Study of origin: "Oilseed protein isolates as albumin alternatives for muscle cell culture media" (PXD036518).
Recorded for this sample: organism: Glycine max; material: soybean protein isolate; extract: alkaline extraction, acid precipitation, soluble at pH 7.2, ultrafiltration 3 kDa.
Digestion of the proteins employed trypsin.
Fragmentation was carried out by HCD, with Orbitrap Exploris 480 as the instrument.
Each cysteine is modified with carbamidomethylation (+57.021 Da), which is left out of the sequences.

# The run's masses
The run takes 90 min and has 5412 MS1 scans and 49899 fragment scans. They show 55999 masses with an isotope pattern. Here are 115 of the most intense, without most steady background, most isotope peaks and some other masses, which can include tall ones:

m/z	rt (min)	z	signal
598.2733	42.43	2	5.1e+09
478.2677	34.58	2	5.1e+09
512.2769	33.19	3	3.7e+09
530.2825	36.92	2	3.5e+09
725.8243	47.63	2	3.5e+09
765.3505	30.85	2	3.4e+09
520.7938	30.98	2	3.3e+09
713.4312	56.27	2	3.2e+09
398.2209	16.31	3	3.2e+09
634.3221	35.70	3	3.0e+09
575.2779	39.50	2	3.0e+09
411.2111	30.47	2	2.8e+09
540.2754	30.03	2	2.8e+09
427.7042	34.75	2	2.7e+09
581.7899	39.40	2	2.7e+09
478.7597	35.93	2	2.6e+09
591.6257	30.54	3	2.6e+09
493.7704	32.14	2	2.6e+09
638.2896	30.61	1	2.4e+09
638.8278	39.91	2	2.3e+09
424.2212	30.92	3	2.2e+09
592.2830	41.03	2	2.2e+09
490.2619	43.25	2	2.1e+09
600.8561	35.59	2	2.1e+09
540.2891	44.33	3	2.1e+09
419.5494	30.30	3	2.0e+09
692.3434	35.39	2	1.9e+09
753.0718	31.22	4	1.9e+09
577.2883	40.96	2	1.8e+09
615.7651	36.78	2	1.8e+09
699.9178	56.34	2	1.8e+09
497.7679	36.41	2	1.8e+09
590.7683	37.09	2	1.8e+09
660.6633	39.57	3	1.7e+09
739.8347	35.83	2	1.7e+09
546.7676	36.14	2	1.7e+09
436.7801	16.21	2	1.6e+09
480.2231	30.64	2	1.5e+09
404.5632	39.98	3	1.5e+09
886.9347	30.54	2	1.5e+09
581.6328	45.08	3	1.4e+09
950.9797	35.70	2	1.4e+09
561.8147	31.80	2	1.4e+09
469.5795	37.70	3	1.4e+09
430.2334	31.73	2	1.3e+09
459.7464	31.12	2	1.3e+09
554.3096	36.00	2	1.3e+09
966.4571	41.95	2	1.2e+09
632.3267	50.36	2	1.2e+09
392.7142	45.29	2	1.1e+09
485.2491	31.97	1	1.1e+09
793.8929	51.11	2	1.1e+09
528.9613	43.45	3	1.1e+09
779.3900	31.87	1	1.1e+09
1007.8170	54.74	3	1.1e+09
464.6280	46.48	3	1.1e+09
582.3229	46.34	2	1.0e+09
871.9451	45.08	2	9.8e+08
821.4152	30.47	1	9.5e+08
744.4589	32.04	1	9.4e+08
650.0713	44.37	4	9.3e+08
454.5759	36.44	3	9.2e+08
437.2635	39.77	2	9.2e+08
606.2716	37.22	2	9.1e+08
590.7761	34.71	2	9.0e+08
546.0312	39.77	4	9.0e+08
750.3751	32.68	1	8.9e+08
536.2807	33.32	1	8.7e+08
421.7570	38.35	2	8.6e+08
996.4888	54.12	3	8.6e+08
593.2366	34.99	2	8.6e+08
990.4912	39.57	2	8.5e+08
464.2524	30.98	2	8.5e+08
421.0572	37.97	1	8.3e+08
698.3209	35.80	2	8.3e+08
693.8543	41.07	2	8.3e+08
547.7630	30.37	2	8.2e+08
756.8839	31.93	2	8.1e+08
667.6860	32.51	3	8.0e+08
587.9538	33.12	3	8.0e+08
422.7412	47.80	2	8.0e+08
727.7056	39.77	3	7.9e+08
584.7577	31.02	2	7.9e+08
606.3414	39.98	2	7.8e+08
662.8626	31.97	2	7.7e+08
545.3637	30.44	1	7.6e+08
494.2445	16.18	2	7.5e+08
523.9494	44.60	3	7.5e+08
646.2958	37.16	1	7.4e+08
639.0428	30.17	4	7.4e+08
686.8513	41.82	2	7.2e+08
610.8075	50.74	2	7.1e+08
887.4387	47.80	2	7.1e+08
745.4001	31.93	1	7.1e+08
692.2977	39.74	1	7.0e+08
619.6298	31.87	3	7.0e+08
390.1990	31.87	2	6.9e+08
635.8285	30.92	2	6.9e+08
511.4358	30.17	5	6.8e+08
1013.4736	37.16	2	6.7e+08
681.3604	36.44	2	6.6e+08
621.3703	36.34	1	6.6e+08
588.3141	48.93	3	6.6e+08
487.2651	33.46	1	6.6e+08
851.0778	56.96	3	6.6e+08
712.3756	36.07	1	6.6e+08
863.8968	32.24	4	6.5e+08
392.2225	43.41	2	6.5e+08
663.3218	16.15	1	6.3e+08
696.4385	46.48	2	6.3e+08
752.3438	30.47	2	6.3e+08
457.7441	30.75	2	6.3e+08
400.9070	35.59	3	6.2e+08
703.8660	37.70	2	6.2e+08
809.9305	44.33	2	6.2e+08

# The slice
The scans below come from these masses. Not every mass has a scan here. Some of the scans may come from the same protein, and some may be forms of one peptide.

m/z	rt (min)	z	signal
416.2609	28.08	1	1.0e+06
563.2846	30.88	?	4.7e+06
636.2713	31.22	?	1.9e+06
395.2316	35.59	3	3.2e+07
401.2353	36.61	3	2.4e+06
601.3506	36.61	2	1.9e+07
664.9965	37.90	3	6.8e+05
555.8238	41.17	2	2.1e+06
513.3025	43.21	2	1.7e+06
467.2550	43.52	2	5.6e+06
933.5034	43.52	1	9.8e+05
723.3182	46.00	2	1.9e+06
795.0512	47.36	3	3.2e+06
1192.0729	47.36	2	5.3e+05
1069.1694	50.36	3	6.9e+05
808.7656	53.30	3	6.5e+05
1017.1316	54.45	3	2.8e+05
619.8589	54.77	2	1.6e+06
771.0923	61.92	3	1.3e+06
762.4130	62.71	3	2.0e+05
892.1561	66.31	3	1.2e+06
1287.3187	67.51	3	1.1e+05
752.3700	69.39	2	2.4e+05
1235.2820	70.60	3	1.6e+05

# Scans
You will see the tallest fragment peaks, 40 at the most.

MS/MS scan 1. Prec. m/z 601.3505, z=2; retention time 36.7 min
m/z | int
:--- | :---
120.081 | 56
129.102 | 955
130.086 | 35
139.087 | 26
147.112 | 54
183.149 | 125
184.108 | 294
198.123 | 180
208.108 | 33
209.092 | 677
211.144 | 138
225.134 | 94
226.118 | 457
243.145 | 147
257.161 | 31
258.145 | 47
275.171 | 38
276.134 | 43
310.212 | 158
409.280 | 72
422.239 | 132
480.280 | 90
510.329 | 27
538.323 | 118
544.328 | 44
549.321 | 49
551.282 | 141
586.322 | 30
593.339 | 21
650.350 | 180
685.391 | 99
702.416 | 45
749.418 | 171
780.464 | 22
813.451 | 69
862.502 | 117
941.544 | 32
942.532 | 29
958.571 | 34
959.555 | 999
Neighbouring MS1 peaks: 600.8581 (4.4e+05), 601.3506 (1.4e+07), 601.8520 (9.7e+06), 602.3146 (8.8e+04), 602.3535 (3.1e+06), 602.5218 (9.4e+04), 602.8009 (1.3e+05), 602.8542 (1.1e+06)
Fragment assignments: {"959.56": "y8", "129.10": "y1-H2O", "226.12": "b2-NH3", "650.35": "y5", "749.42": "y6", "310.21": "internal PLV", "243.15": "b2", "551.28": "y4", "211.14": "internal PL", "422.24": "y3", "183.15": "internal PL-CO", "538.32": "internal PLVVE", "862.50": "y7", "685.39": "internal PLVVEF", "225.13": "b2-H2O", "480.28": "y8(2+)", "409.28": "internal PLVV", "120.08": "Imm-F", "147.11": "y1", "258.15": "y2-NH3", "544.33": "y9(2+)", "276.13": "internal FQ", "275.17": "y2", "130.09": "y1-NH3", "941.54": "y8-H2O", "257.16": "y2-H2O", "942.53": "y8-NH3", "780.46": "b7"}
ID: NKPLVVEFQK (prob. 99%)
From: Kunitz-type trypsin inhibitor KTI2 (KTI2, P25273)

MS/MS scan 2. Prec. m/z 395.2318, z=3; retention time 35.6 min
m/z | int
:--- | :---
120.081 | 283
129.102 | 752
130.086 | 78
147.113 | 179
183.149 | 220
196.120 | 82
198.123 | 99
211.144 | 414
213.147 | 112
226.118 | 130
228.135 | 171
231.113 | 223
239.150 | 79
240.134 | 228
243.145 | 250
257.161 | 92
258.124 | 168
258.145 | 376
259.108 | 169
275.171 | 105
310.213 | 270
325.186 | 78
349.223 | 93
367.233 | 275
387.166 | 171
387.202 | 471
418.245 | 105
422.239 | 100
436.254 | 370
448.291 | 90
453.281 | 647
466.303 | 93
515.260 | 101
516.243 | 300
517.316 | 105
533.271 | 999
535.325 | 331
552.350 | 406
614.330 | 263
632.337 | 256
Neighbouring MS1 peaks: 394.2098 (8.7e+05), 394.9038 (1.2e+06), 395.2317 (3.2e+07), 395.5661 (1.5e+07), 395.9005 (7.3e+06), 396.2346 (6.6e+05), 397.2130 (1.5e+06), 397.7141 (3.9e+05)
Compared with scan 1, this peptide measures about 18.01 Da lighter. Shared peaks include that scan's b2, y1, y2 and y3. Moved by the same mass, divided by the ion's charge: scan 1's y4 to 533.27, y5 to 632.34, y9(2+) to 535.33.
Fragment assignments: {"533.27": "y4", "129.10": "y1-H2O", "453.28": "b4", "211.14": "internal PL", "552.35": "b5", "258.15": "y2-NH3", "436.25": "b4-NH3", "535.33": "y9(2+)", "516.24": "y4-NH3", "120.08": "Imm-F", "310.21": "internal PLV", "614.33": "y5-H2O", "632.34": "y5", "243.15": "b2", "231.11": "internal E(-18.01)F-CO", "183.15": "internal PL-CO", "147.11": "y1", "387.17": "internal E(-18.01)FQ", "259.11": "internal E(-18.01)F", "226.12": "b2-NH3", "275.17": "y2", "515.26": "y4-H2O", "422.24": "y3", "257.16": "y2-H2O", "130.09": "y1-NH3"}
ID: NKPLVVE(-18.01)FQK (prob. 90%)
From: Kunitz-type trypsin inhibitor KTI2 (KTI2, P25273)

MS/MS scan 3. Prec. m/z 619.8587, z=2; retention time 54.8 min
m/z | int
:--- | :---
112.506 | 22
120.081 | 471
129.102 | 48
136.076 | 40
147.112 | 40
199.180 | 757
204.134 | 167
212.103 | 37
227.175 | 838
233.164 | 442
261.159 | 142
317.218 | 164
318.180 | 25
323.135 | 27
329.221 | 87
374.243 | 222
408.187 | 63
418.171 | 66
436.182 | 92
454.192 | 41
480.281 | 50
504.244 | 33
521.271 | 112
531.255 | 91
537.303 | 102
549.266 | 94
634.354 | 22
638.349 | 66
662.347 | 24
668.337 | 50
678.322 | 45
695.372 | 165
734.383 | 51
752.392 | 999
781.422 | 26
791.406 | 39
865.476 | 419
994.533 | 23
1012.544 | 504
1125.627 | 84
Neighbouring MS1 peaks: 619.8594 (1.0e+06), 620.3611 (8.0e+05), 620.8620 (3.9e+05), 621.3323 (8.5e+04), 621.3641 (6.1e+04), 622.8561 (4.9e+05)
Fragment assignments: {"752.39": "y8", "227.18": "b2", "199.18": "a2", "1012.54": "y10", "120.08": "Imm-F", "233.16": "internal LF-CO", "865.48": "y9", "374.24": "b3", "204.13": "y2", "695.37": "y7", "317.22": "y3", "261.16": "internal LF", "537.30": "y5", "1125.63": "y11", "638.35": "y6", "734.38": "y8-H2O", "480.28": "y4", "129.10": "y1-H2O", "136.08": "Imm-Y", "147.11": "y1", "318.18": "internal FIG", "994.53": "y10-H2O"}
ID: ILFIGGTGYIGK (prob. 99%)
From: NmrA-like domain-containing protein (C6TB98)

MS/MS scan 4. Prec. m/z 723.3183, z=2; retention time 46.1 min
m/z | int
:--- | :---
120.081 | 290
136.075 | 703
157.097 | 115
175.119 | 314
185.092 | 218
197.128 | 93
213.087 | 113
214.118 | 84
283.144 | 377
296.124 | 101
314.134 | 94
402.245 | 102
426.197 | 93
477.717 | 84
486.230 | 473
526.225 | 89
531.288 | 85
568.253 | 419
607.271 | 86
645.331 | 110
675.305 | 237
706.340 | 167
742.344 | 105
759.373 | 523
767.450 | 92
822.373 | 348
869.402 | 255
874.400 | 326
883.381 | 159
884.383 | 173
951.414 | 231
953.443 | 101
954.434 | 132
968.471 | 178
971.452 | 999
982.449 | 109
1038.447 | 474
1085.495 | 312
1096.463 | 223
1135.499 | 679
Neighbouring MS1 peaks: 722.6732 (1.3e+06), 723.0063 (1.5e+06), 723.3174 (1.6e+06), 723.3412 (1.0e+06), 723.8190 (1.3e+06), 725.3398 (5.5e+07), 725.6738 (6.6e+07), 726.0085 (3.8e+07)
Fragment assignments: {"136.08": "Imm-Y", "1135.50": "y10", "1038.45": "y9", "486.23": "y4-H2O", "568.25": "y10(2+)", "283.14": "a2", "822.37": "y7", "175.12": "y1", "120.08": "Imm-F", "675.31": "y6", "951.41": "y8", "185.09": "internal PS", "157.10": "internal PS-CO", "296.12": "internal PSE-H2O", "314.13": "internal PSE"}
ID: FYPSEFGNDVDR (prob. 99%)
From: NmrA-like domain-containing protein (C6TB98)

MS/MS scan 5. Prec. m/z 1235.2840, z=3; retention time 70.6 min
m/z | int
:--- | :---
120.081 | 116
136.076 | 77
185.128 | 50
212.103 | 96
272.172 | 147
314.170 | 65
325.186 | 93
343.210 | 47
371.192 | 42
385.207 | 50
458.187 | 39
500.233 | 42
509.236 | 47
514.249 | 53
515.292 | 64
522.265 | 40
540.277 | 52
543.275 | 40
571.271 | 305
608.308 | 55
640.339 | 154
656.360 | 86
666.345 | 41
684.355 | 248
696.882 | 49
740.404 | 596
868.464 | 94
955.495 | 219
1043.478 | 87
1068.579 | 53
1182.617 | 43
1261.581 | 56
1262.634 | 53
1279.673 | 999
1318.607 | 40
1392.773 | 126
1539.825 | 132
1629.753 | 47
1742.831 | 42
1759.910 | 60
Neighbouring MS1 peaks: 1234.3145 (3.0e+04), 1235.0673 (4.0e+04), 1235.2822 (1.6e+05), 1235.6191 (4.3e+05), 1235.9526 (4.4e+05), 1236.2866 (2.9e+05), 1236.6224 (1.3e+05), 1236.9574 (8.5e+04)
Fragment assignments: {"1279.67": "y13", "740.40": "y8", "571.27": "b6", "684.36": "b7", "955.50": "y10", "640.34": "y13(2+)", "272.17": "y2", "1539.83": "y15", "120.08": "Imm-F", "212.10": "internal PN", "868.46": "y9", "325.19": "internal LPN", "656.36": "a7", "136.08": "Imm-Y", "314.17": "b3", "515.29": "y5", "1759.91": "y17", "608.31": "internal PFTYV", "514.25": "b5", "1068.58": "y11", "540.28": "internal PNLSQ", "385.21": "b4", "185.13": "b2", "696.88": "y14(2+)", "343.21": "y3", "509.24": "internal PFTY", "1182.62": "y12", "371.19": "internal AEGI", "666.35": "b7-H2O", "543.28": "a6"}
ID: AIEAEGIPFTYVSSNFFAGYFLPNLSQPGATAAPR (prob. 99%)
From: NmrA-like domain-containing protein (C6TB98)

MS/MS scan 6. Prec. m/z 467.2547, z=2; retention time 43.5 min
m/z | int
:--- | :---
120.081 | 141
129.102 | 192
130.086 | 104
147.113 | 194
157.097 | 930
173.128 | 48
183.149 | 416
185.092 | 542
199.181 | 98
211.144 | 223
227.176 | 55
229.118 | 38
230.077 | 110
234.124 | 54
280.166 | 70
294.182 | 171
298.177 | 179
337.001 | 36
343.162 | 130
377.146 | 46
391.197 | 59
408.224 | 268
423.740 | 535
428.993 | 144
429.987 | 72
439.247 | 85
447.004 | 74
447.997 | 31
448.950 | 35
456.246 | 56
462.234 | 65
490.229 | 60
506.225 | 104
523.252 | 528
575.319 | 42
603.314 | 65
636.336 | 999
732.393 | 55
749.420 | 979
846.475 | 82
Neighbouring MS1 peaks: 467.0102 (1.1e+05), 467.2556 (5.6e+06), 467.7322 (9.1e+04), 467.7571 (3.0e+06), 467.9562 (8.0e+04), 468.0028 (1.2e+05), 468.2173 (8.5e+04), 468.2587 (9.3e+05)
Fragment assignments: {"636.34": "y5", "749.42": "y6", "157.10": "a2", "185.09": "b2", "423.74": "y7(2+)", "523.25": "y4", "183.15": "internal PL-CO", "408.22": "y3", "211.14": "internal PL", "147.11": "y1", "129.10": "y1-H2O", "298.18": "b3", "294.18": "y2", "120.08": "Imm-F", "343.16": "internal IDN", "230.08": "internal DN", "130.09": "y1-NH3", "506.23": "y4-NH3", "199.18": "internal LI-CO", "846.48": "y7", "280.17": "b3-H2O", "490.23": "internal IDNF", "391.20": "y3-NH3", "456.25": "internal LIDN", "227.18": "internal LI", "732.39": "y6-NH3", "377.15": "internal DNF", "229.12": "internal ID"}
ID: SPLIDNFK (prob. 99%)
From: NmrA-like domain-containing protein (C6TB98)

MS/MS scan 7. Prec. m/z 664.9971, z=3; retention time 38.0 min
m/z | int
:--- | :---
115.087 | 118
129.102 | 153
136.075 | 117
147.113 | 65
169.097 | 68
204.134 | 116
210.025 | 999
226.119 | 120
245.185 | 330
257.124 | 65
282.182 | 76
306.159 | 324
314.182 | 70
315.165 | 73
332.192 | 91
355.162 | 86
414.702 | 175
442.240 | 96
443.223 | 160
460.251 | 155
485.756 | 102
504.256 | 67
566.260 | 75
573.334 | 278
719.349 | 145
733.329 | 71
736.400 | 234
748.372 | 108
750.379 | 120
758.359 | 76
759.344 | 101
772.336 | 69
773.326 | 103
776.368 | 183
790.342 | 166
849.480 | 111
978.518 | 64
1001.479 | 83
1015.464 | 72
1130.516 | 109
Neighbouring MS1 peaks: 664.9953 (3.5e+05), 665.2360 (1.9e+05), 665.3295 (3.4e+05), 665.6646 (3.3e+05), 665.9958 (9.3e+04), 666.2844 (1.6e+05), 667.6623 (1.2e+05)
Fragment assignments: -
ID: unknown

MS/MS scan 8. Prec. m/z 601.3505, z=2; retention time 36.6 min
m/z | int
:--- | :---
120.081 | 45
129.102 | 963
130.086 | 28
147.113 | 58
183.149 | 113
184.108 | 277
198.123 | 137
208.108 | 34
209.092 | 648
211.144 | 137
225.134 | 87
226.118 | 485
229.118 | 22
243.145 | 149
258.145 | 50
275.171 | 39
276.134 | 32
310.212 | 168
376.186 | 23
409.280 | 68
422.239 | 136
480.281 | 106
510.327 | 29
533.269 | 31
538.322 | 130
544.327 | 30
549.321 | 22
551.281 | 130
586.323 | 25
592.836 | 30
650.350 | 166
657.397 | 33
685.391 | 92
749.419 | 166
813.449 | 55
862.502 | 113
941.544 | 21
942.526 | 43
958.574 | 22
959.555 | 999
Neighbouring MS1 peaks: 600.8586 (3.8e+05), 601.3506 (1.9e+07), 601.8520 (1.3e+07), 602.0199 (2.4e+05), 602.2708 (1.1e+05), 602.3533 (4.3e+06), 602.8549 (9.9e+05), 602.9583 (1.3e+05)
The same precursor as scan 1 and at about the same time. Shared peaks include that scan's y3, y4, y5, y6, y7, y8, y8(2+) and y9(2+).
Fragment assignments: {"959.56": "y8", "129.10": "y1-H2O", "226.12": "b2-NH3", "310.21": "internal PLV", "749.42": "y6", "650.35": "y5", "243.15": "b2", "211.14": "internal PL", "422.24": "y3", "538.32": "internal PLVVE", "551.28": "y4", "862.50": "y7", "183.15": "internal PL-CO", "480.28": "y8(2+)", "685.39": "internal PLVVEF", "225.13": "b2-H2O", "409.28": "internal PLVV", "147.11": "y1", "258.15": "y2-NH3", "120.08": "Imm-F", "942.53": "y8-NH3", "275.17": "y2", "276.13": "internal FQ", "533.27": "y4-H2O", "592.84": "precursor-NH3(2+)", "544.33": "y9(2+)", "130.09": "y1-NH3", "376.19": "internal VEF", "229.12": "internal VE", "941.54": "y8-H2O"}
ID: NKPLVVEFQK (prob. 99%)
From: Kunitz-type trypsin inhibitor KTI2 (KTI2, P25273)

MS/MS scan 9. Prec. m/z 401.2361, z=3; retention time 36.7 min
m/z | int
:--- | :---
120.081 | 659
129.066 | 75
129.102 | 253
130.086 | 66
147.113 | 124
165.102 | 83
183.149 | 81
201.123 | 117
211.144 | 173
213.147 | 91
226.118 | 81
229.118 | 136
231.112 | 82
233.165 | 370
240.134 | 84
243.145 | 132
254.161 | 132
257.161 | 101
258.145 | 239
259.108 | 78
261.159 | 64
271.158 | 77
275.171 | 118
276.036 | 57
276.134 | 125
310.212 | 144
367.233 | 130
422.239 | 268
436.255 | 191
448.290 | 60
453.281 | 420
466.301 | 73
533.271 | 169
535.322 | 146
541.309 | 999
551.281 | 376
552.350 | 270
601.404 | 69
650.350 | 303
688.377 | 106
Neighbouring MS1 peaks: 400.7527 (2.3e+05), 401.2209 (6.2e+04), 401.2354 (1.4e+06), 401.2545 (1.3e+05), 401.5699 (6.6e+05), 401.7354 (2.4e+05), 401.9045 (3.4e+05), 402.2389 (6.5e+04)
The same neutral mass as scan 1, in a different charge state and at about the same time. The peaks in common include that scan's b2, y1, y2, y3, y4 and y5.
Fragment assignments: {"120.08": "Imm-F", "453.28": "b4", "551.28": "y4", "650.35": "y5", "552.35": "b5", "422.24": "y3", "129.10": "y1-H2O", "258.15": "y2-NH3", "436.26": "b4-NH3", "211.14": "internal PL", "533.27": "y4-H2O", "535.32": "b5-NH3", "310.21": "internal PLV", "229.12": "internal VE", "243.15": "b2", "276.13": "internal FQ", "147.11": "y1", "275.17": "y2", "201.12": "internal VE-CO", "257.16": "y2-H2O", "183.15": "internal PL-CO", "226.12": "b2-NH3", "130.09": "y1-NH3"}
ID: NKPLVVEFQK (prob. 99%)
From: Kunitz-type trypsin inhibitor KTI2 (KTI2, P25273)

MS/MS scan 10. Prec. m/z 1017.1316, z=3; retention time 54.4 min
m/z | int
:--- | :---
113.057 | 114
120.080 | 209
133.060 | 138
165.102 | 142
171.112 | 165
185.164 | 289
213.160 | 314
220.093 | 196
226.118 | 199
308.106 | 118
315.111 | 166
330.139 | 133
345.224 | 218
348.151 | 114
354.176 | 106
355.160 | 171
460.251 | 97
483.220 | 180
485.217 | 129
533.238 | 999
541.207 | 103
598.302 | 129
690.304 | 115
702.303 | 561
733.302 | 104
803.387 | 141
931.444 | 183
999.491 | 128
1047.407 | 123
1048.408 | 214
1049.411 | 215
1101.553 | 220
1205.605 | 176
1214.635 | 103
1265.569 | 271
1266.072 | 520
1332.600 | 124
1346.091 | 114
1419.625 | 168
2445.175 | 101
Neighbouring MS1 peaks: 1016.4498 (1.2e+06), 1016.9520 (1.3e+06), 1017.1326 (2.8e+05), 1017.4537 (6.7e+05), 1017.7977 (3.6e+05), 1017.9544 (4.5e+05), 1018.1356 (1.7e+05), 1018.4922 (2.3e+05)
Fragment assignments: {"1266.07": "y22(2+) 13C", "213.16": "b2", "185.16": "a2", "1265.57": "y22(2+)", "1101.55": "y10", "345.22": "y3", "120.08": "Imm-F", "931.44": "y8", "355.16": "internal PQE", "803.39": "y7", "690.30": "y6", "1214.64": "y11", "460.25": "y4"}
ID: LVFCPQEAEDNKCEDIGIQIDN(+0.98)DGIR (prob. 40%)
From: Kunitz-type trypsin inhibitor KTI2 (KTI2, P25273), if the peptide is right

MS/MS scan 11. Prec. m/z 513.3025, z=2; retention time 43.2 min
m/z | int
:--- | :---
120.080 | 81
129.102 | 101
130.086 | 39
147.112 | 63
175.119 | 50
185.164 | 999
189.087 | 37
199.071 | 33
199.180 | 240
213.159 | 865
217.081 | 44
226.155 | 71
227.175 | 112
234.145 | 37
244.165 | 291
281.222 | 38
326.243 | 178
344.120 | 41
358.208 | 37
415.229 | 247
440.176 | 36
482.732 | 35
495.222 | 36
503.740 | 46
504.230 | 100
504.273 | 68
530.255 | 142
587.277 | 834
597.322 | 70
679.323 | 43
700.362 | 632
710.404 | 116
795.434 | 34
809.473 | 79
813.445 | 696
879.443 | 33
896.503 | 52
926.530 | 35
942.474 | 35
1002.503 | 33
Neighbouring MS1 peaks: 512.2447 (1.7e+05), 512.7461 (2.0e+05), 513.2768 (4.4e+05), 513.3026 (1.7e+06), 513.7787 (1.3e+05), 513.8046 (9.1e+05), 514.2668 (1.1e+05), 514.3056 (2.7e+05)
Fragment assignments: {"185.16": "a2", "213.16": "b2", "587.28": "y6", "813.45": "y8", "700.36": "y7", "244.17": "y2", "415.23": "y4", "199.18": "internal II-CO", "326.24": "b3", "530.26": "y5", "227.18": "internal II", "129.10": "y1-H2O", "226.16": "y2-H2O", "147.11": "y1", "344.12": "internal GDGN", "130.09": "y1-NH3", "358.21": "y3", "926.53": "y9", "795.43": "y8-H2O"}
ID: VIILGDGNPK (prob. 99%)
From: NmrA-like domain-containing protein (C6TB98)

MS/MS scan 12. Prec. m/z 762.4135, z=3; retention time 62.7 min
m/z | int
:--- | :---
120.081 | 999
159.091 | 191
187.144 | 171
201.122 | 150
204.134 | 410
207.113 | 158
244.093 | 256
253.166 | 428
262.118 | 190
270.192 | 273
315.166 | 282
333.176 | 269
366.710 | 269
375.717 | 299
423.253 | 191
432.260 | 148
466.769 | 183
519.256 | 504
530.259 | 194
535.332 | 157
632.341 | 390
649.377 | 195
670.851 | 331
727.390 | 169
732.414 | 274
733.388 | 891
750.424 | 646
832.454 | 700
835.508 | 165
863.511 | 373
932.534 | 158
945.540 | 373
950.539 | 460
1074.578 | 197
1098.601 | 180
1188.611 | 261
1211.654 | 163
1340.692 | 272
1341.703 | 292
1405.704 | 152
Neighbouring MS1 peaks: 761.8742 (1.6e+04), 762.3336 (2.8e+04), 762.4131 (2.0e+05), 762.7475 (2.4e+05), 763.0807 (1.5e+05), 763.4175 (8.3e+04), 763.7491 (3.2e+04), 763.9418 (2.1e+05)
Fragment assignments: {"120.08": "Imm-F", "733.39": "y6", "832.45": "y7", "750.42": "b7", "519.26": "y4", "950.54": "b9", "253.17": "b2-NH3", "204.13": "y2", "632.34": "y5", "945.54": "y8", "863.51": "b8", "670.85": "b12(2+)", "375.72": "b7(2+)", "1341.70": "b12 13C", "315.17": "y3-H2O", "732.41": "b7-H2O", "270.19": "b2", "1340.69": "b12", "333.18": "y3", "366.71": "b7-H2O(2+)", "1188.61": "y10", "244.09": "internal NE", "1074.58": "y9", "649.38": "b6", "530.26": "internal TLWE", "159.09": "Imm-W", "423.25": "b8-H2O(2+)", "262.12": "internal FN", "466.77": "b9-H2O(2+)", "727.39": "b13(2+)", "835.51": "a8", "1211.65": "b11", "932.53": "b9-H2O", "535.33": "b5", "1405.70": "y12-NH3", "201.12": "internal LS", "432.26": "b8(2+)"}
ID: IRPPANTLSFNELVTLWEGK (prob. 99%)
From: NmrA-like domain-containing protein (C6TB98)

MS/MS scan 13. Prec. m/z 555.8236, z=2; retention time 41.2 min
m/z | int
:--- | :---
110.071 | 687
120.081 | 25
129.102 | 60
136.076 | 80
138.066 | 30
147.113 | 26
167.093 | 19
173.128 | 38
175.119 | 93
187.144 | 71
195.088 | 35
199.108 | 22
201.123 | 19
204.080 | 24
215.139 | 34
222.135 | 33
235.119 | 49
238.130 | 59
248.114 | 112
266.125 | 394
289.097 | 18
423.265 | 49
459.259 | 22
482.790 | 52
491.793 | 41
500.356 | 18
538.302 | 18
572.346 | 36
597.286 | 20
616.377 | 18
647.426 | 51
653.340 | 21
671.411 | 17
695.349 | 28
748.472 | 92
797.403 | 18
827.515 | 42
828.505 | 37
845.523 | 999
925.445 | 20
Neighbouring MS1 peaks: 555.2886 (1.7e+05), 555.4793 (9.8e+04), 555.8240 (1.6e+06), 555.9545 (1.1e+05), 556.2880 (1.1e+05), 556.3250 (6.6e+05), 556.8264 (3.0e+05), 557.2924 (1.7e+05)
Fragment assignments: {"845.52": "y7", "110.07": "Imm-H", "266.13": "b3", "248.11": "b3-H2O", "175.12": "y1", "748.47": "y6", "238.13": "a3", "482.79": "y8-H2O(2+)", "647.43": "y5", "235.12": "internal HP", "423.27": "y7(2+)", "827.52": "y7-H2O", "491.79": "y8(2+)", "828.51": "y7-NH3", "572.35": "internal PTFLL", "195.09": "internal GH", "120.08": "Imm-F", "199.11": "internal PT", "459.26": "internal PTFL", "167.09": "internal GH-CO", "500.36": "y4", "671.41": "internal PTFLLV"}
ID: AGHPTFLLVR (prob. 99%)
From: NmrA-like domain-containing protein (C6TB98)

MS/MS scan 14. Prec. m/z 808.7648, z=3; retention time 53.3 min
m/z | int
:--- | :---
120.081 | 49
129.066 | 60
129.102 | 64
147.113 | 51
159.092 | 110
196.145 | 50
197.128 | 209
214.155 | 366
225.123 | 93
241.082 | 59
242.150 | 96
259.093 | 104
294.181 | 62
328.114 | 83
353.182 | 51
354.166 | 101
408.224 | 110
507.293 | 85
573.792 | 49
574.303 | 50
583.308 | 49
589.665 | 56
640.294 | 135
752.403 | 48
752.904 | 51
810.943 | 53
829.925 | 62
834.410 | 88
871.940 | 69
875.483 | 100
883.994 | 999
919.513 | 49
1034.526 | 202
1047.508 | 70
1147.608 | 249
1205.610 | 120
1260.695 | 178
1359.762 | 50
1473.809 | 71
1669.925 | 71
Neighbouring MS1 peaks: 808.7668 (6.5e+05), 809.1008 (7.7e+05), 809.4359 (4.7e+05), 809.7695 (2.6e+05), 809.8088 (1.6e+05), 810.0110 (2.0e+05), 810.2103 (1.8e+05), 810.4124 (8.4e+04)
Fragment assignments: {"883.99": "y16(2+)", "214.16": "a2", "1147.61": "y10", "197.13": "internal PV", "1034.53": "y9", "1260.70": "y11", "640.29": "b6-H2O", "408.22": "internal PPVN", "259.09": "internal EE", "354.17": "b3-NH3", "875.48": "y16-NH3(2+)", "242.15": "b2", "225.12": "b2-NH3", "834.41": "y7", "507.29": "internal PPVNV", "1669.93": "y15", "1473.81": "y13", "1047.51": "b10-H2O", "129.10": "y1-H2O", "294.18": "internal PPV", "241.08": "internal EE-H2O", "147.11": "y1", "353.18": "b3-H2O", "1359.76": "y12", "574.30": "y10(2+)", "583.31": "y5", "919.51": "y17(2+)"}
ID: QIEESAPPVNVILSINHSSYVK (prob. 99%)
From: NmrA-like domain-containing protein (C6TB98)

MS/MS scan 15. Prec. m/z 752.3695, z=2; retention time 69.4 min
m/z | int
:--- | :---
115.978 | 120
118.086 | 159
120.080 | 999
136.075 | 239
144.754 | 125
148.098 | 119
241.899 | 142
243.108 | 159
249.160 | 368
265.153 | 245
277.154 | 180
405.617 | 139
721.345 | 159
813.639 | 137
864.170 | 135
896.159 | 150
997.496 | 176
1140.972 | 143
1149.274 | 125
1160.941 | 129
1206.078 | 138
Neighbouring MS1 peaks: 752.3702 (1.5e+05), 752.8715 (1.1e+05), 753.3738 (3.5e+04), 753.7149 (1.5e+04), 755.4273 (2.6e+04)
Fragment assignments: {"120.08": "Imm-F", "249.16": "a2", "265.15": "y2", "136.08": "Imm-Y", "277.15": "b2", "997.50": "b8", "118.09": "y1", "721.35": "b6", "243.11": "internal NQ"}
ID: YITVDEYLNQFV (prob. 90%)
From: NmrA-like domain-containing protein (C6TB98)

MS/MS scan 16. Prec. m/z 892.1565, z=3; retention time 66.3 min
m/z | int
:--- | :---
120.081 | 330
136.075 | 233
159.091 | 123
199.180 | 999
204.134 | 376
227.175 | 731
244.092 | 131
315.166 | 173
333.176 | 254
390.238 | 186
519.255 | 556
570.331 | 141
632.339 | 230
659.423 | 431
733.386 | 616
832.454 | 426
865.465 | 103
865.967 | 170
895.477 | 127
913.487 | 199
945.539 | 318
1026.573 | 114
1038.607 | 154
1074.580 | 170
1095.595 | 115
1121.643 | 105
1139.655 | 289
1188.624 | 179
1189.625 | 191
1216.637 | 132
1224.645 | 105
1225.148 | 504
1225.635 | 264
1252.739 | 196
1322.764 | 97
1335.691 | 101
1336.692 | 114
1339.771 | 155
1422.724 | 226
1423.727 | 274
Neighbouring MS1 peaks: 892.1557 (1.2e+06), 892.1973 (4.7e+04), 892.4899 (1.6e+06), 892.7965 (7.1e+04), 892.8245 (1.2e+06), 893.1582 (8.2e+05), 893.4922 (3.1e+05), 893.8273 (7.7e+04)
Relative to scan 12, this peptide measures about 389.23 Da heavier. Recurring here: that scan's y3, y4, y5, y6, y7, y8, y9 and y10. Shifted by that mass, divided by the ion's charge: that scan's b2 to 659.42 (b5 here), b6 to 1038.61 (b9 here), b7 to 1139.66 (b10 here), b7(2+) to 570.33 (b10(2+) here), b8 to 1252.74 (b11 here).
Fragment assignments: {"199.18": "a2", "227.18": "b2", "733.39": "y6", "519.26": "y4", "659.42": "b5", "832.45": "y7", "204.13": "y2", "120.08": "Imm-F", "945.54": "y8", "1139.66": "b10", "1423.73": "y12 13C", "333.18": "y3", "136.08": "Imm-Y", "632.34": "y5", "1422.72": "y12", "913.49": "b16-NH3(2+)", "1252.74": "b11", "1189.63": "y10 13C", "390.24": "b3", "1188.62": "y10", "315.17": "y3-H2O", "1074.58": "y9", "865.97": "b15(2+) 13C", "1339.77": "b12", "1038.61": "b9", "570.33": "b10(2+)", "244.09": "internal NE", "159.09": "Imm-W", "1336.69": "y11 13C", "1224.65": "y21(2+)", "1121.64": "b10-H2O", "865.47": "b15(2+)", "1335.69": "y11"}
ID: ILYIRPPANTLSFNELVTLWEGK (prob. 99%)
From: NmrA-like domain-containing protein (C6TB98)

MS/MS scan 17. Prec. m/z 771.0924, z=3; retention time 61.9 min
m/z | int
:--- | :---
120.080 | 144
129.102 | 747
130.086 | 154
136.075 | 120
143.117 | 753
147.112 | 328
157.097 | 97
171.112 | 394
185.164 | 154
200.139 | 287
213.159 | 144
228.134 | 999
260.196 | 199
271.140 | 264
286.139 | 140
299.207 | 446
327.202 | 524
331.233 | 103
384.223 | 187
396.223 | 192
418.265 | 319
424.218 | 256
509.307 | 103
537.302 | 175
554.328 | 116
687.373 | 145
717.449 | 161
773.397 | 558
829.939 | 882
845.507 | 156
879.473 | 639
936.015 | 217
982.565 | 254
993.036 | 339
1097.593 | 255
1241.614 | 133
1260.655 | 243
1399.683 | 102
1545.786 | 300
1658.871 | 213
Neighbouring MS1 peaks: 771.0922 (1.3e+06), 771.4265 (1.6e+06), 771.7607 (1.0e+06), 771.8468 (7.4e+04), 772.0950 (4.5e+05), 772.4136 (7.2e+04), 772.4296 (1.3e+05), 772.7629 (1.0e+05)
Fragment assignments: {"228.13": "b3", "829.94": "y15(2+)", "143.12": "a2", "129.10": "y1-H2O", "879.47": "y16(2+)", "773.40": "y14(2+)", "327.20": "b4", "299.21": "a4", "171.11": "b2", "993.04": "y18(2+)", "147.11": "y1", "418.27": "y4", "1545.79": "y14", "200.14": "a3", "271.14": "internal GVN", "424.22": "b5-NH3", "1097.59": "y10", "982.57": "y9", "1260.66": "y11", "936.02": "y17(2+)", "1658.87": "y15", "260.20": "y2", "384.22": "internal LGVN", "537.30": "b6-NH3", "717.45": "y7", "845.51": "y8", "130.09": "y1-NH3", "185.16": "internal LV-CO", "687.37": "y12(2+)", "213.16": "internal LV", "286.14": "internal LGD", "136.08": "Imm-Y", "554.33": "b6", "331.23": "y3", "157.10": "internal GV"}
ID: GLGVNLVLGDLYDHQSLVSAIK (prob. 99%)
From: NmrA-like domain-containing protein (C6TB98)

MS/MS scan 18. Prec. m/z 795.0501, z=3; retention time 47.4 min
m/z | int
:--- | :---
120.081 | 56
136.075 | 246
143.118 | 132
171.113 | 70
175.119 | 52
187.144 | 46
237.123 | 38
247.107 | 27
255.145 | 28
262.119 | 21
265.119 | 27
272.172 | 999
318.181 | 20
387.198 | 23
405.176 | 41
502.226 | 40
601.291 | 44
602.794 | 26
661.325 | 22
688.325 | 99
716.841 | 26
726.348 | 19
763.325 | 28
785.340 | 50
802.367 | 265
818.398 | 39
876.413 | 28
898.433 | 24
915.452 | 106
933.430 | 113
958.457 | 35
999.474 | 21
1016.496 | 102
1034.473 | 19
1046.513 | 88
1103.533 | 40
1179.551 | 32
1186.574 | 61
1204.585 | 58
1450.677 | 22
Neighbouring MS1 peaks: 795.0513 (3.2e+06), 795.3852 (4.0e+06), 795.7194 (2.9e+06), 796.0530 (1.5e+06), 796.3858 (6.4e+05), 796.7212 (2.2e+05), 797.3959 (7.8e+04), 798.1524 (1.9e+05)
Fragment assignments: {"272.17": "y2", "802.37": "y7", "136.08": "Imm-Y", "143.12": "a2", "933.43": "b8", "915.45": "y8", "1016.50": "y9", "688.33": "y6", "1046.51": "b9", "171.11": "b2", "1186.57": "b11-H2O", "1204.59": "b11", "120.08": "Imm-F", "175.12": "y1", "785.34": "y7-NH3", "601.29": "y5", "1103.53": "b10", "502.23": "y4", "818.40": "b7", "237.12": "internal TY-CO", "1179.55": "y10", "255.15": "y2-NH3", "247.11": "internal TY-H2O", "265.12": "internal TY", "602.79": "b11(2+)", "898.43": "y8-NH3", "387.20": "y3", "1450.68": "b13-H2O", "262.12": "internal FN", "999.47": "y9-NH3", "318.18": "b3"}
ID: AVFNKEEDIGTYTINSVDDPR (prob. 99%)
From: NmrA-like domain-containing protein (C6TB98)

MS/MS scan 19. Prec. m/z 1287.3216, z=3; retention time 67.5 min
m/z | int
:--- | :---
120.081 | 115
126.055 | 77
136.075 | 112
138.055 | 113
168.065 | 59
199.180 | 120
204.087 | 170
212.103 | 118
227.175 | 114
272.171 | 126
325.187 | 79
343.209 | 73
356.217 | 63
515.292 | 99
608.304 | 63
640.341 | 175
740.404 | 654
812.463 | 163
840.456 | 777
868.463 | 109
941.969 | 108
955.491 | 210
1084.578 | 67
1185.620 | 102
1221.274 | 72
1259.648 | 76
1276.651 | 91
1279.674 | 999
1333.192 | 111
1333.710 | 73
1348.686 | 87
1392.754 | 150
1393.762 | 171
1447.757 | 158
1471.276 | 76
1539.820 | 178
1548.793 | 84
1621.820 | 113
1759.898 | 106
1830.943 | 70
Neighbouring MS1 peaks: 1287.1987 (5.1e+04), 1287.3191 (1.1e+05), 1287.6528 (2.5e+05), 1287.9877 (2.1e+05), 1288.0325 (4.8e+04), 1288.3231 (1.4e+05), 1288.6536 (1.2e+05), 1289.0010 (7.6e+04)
Compared with scan 5, this peptide measures about 156.11 Da heavier. Shared peaks include scan 5's y5, y8, y9, y10, y13, y13(2+), y15 and y17. Moved by the same mass: scan 5's b7 to 840.46 (b8 here).
Fragment assignments: {"1279.67": "y13", "840.46": "b8", "740.40": "y8", "955.49": "y10", "1539.82": "y15", "640.34": "y13(2+)", "1393.76": "y14 13C", "812.46": "a8", "1447.76": "b13", "1392.75": "y14", "272.17": "y2", "212.10": "internal PN", "120.08": "Imm-F", "1621.82": "b15", "136.08": "Imm-Y", "868.46": "y9", "941.97": "b17(2+)", "1759.90": "y17", "1185.62": "b11", "515.29": "y5", "1348.69": "b12", "325.19": "internal LPN", "343.21": "y3", "1830.94": "y18", "1084.58": "b10", "608.30": "internal PFTYV"}
ID: RAIEAEGIPFTYVSSNFFAGYFLPNLSQPGATAAPR (prob. 99%)
From: NmrA-like domain-containing protein (C6TB98)

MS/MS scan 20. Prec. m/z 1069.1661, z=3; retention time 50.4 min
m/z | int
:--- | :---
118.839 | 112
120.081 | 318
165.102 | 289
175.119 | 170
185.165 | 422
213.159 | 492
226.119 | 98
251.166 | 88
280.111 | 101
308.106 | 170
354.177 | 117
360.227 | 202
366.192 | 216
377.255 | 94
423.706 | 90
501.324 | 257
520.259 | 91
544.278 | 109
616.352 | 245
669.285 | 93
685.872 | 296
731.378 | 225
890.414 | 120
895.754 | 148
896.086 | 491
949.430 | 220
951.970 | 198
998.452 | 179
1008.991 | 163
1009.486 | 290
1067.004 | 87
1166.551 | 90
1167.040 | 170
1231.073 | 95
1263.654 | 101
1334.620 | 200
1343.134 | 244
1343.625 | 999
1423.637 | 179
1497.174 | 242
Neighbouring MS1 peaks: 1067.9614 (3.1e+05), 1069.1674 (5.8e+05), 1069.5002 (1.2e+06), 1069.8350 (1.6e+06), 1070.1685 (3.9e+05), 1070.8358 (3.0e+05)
Fragment assignments: {"1343.63": "y23(2+)", "213.16": "b2", "185.17": "a2", "120.08": "Imm-F", "685.87": "y12(2+)", "1009.49": "y17(2+) 13C", "501.32": "y4", "616.35": "y5", "1497.17": "y25(2+)", "731.38": "y6", "949.43": "y24(3+)", "366.19": "y6(2+)", "360.23": "b3", "1334.62": "y23-H2O(2+)", "951.97": "y16(2+)", "998.45": "y25(3+)", "1423.64": "y24(2+)", "175.12": "y1", "308.11": "internal FC", "1008.99": "y17(2+)", "544.28": "y9(2+)", "280.11": "internal FC-CO", "226.12": "internal PQ", "1231.07": "y21(2+)", "520.26": "b4", "1166.55": "y20(2+)", "423.71": "y7(2+)", "251.17": "y4(2+)"}
ID: LVFCPQEAEDNKCEDIGIQIDN(+0.98)DGIRR (prob. 40%)
From: Kunitz-type trypsin inhibitor KTI2 (KTI2, P25273), if the peptide is right

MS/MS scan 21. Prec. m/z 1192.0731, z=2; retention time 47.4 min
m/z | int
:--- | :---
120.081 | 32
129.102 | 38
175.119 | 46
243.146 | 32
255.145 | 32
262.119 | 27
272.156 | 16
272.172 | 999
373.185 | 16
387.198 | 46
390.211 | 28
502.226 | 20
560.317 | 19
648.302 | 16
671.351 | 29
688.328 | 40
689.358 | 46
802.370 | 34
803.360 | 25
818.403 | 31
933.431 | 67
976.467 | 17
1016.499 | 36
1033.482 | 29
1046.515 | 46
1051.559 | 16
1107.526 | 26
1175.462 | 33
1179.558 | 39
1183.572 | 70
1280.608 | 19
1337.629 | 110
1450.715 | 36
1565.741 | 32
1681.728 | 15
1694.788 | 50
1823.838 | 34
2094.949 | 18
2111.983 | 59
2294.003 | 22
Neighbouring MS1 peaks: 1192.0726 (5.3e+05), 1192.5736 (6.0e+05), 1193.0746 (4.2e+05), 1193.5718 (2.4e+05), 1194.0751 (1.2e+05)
The same neutral mass as scan 18, in a different charge state and at about the same time. Shared peaks include that scan's y1, y2, y3, y4, y6, y7, y9 and y10.
Fragment assignments: {"272.17": "y2", "1337.63": "y12", "1183.57": "precursor-NH3(2+)", "933.43": "b8", "2111.98": "b19", "1694.79": "y15", "1046.52": "b9", "175.12": "y1", "387.20": "y3", "689.36": "b6", "688.33": "y6", "1179.56": "y10", "1016.50": "y9", "1450.72": "y13", "802.37": "y7", "1823.84": "y16", "120.08": "Imm-F", "243.15": "internal NK", "1565.74": "y14", "255.15": "y2-NH3", "818.40": "b7", "1033.48": "y18(2+)", "671.35": "b6-H2O", "390.21": "internal FNK", "262.12": "internal FN", "502.23": "y4", "1280.61": "y11", "560.32": "b5", "2094.95": "b19-NH3", "976.47": "y17(2+)"}
ID: AVFNKEEDIGTYTINSVDDPR (prob. 99%)
From: NmrA-like domain-containing protein (C6TB98)

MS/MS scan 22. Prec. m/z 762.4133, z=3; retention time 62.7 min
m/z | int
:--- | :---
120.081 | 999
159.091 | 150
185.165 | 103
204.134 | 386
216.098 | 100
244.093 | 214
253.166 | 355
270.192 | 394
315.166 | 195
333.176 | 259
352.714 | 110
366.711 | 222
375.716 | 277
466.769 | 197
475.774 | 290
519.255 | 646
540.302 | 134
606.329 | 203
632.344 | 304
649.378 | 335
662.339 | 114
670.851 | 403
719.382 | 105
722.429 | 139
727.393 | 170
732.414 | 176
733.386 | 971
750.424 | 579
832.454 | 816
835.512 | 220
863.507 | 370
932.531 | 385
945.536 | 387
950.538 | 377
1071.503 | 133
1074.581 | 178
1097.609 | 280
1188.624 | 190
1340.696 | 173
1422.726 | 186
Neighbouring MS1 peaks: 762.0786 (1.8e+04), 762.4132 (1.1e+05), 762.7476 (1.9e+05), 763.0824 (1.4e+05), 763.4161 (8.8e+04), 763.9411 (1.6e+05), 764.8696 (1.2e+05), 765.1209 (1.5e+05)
The same precursor as scan 12 and at about the same time. The peaks in common include scan 12's y3, y4, y5, y6, y7, y8, y9 and y10.
Fragment assignments: {"120.08": "Imm-F", "733.39": "y6", "832.45": "y7", "519.26": "y4", "750.42": "b7", "670.85": "b12(2+)", "270.19": "b2", "945.54": "y8", "204.13": "y2", "932.53": "b9-H2O", "950.54": "b9", "863.51": "b8", "253.17": "b2-NH3", "649.38": "b6", "632.34": "y5", "475.77": "b9(2+)", "1097.61": "b10", "375.72": "b7(2+)", "333.18": "y3", "366.71": "b7-H2O(2+)", "835.51": "a8", "244.09": "internal NE", "606.33": "b11(2+)", "466.77": "b9-H2O(2+)", "315.17": "y3-H2O", "1188.62": "y10", "1422.73": "y12", "1074.58": "y9", "732.41": "b7-H2O", "1340.70": "b12", "727.39": "b13(2+)", "159.09": "Imm-W", "722.43": "a7", "540.30": "b10-H2O(2+)", "662.34": "b12-NH3(2+)", "216.10": "internal NT"}
ID: IRPPANTLSFNELVTLWEGK (prob. 99%)
From: NmrA-like domain-containing protein (C6TB98)

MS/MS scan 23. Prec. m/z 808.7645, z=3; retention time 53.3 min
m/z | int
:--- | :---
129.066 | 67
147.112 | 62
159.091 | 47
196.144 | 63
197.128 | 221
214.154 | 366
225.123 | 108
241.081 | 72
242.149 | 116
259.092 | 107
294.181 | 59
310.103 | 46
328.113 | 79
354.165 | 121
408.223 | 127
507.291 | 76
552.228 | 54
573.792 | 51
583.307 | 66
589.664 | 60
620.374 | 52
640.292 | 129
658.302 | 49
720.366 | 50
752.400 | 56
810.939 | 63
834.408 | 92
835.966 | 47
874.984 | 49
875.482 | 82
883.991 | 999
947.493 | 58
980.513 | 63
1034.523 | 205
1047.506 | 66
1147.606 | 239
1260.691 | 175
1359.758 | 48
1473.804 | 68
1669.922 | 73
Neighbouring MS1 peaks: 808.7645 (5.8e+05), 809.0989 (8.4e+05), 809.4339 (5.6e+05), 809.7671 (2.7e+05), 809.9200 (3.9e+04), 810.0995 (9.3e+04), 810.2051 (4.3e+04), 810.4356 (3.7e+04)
The same precursor as scan 14 and at about the same time. Recurring here: scan 14's y7, y9, y10, y11, y12, y13, y15 and y16(2+).
Fragment assignments: {"883.99": "y16(2+)", "214.15": "a2", "1147.61": "y10", "197.13": "internal PV", "1034.52": "y9", "1260.69": "y11", "640.29": "b6-H2O", "408.22": "internal PPVN", "354.17": "b3-NH3", "242.15": "b2", "225.12": "b2-NH3", "259.09": "internal EE", "834.41": "y7", "875.48": "y16-NH3(2+)", "507.29": "internal PPVNV", "1669.92": "y15", "241.08": "internal EE-H2O", "1473.80": "y13", "583.31": "y5", "1047.51": "b10-H2O", "147.11": "y1", "294.18": "internal PPV", "947.49": "y8", "620.37": "internal PPVNVI", "720.37": "y6", "658.30": "b6", "874.98": "y16-H2O(2+)", "1359.76": "y12"}
ID: QIEESAPPVNVILSINHSSYVK (prob. 99%)
From: NmrA-like domain-containing protein (C6TB98)

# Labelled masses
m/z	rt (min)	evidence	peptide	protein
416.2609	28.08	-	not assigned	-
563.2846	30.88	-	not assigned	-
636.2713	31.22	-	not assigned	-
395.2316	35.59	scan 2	NKPLVVE(-18.01)FQK	KTI2
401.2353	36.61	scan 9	NKPLVVEFQK	KTI2
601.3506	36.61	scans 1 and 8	NKPLVVEFQK	KTI2
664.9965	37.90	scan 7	not assigned	-
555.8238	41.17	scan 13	AGHPTFLLVR	NmrA-like domain-containing protein (C6TB98)
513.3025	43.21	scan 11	VIILGDGNPK	NmrA-like domain-containing protein (C6TB98)
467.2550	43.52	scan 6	SPLIDNFK	NmrA-like domain-containing protein (C6TB98)
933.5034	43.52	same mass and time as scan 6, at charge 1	SPLIDNFK	NmrA-like domain-containing protein (C6TB98)
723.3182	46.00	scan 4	FYPSEFGNDVDR	NmrA-like domain-containing protein (C6TB98)
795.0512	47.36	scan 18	AVFNKEEDIGTYTINSVDDPR	NmrA-like domain-containing protein (C6TB98)
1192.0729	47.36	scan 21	AVFNKEEDIGTYTINSVDDPR	NmrA-like domain-containing protein (C6TB98)
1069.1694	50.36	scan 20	LVFCPQEAEDNKCEDIGIQIDN(+0.98)DGIRR (only a guess)	KTI2, if the peptide is right
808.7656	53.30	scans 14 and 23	QIEESAPPVNVILSINHSSYVK	NmrA-like domain-containing protein (C6TB98)
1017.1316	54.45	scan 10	LVFCPQEAEDNKCEDIGIQIDN(+0.98)DGIR (only a guess)	KTI2, if the peptide is right
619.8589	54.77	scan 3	ILFIGGTGYIGK	NmrA-like domain-containing protein (C6TB98)
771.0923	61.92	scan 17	GLGVNLVLGDLYDHQSLVSAIK	NmrA-like domain-containing protein (C6TB98)
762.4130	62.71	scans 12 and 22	IRPPANTLSFNELVTLWEGK	NmrA-like domain-containing protein (C6TB98)
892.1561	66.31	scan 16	ILYIRPPANTLSFNELVTLWEGK	NmrA-like domain-containing protein (C6TB98)
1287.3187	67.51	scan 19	RAIEAEGIPFTYVSSNFFAGYFLPNLSQPGATAAPR	NmrA-like domain-containing protein (C6TB98)
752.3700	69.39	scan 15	YITVDEYLNQFV	NmrA-like domain-containing protein (C6TB98)
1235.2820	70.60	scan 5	AIEAEGIPFTYVSSNFFAGYFLPNLSQPGATAAPR	NmrA-like domain-containing protein (C6TB98)

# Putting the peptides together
- Scans 3, 4, 5, 6, 11, 12, 13, 14, 15, 16, 17, 18, 19, 21, 22 and 23: 13 peptides of NmrA-like domain-containing protein (C6TB98). These scans cover residues 9-20, 29-38, 48-77, 110-121, 140-175, 178-208, 213-235, 253-274 and 299-310 of its 310 residues.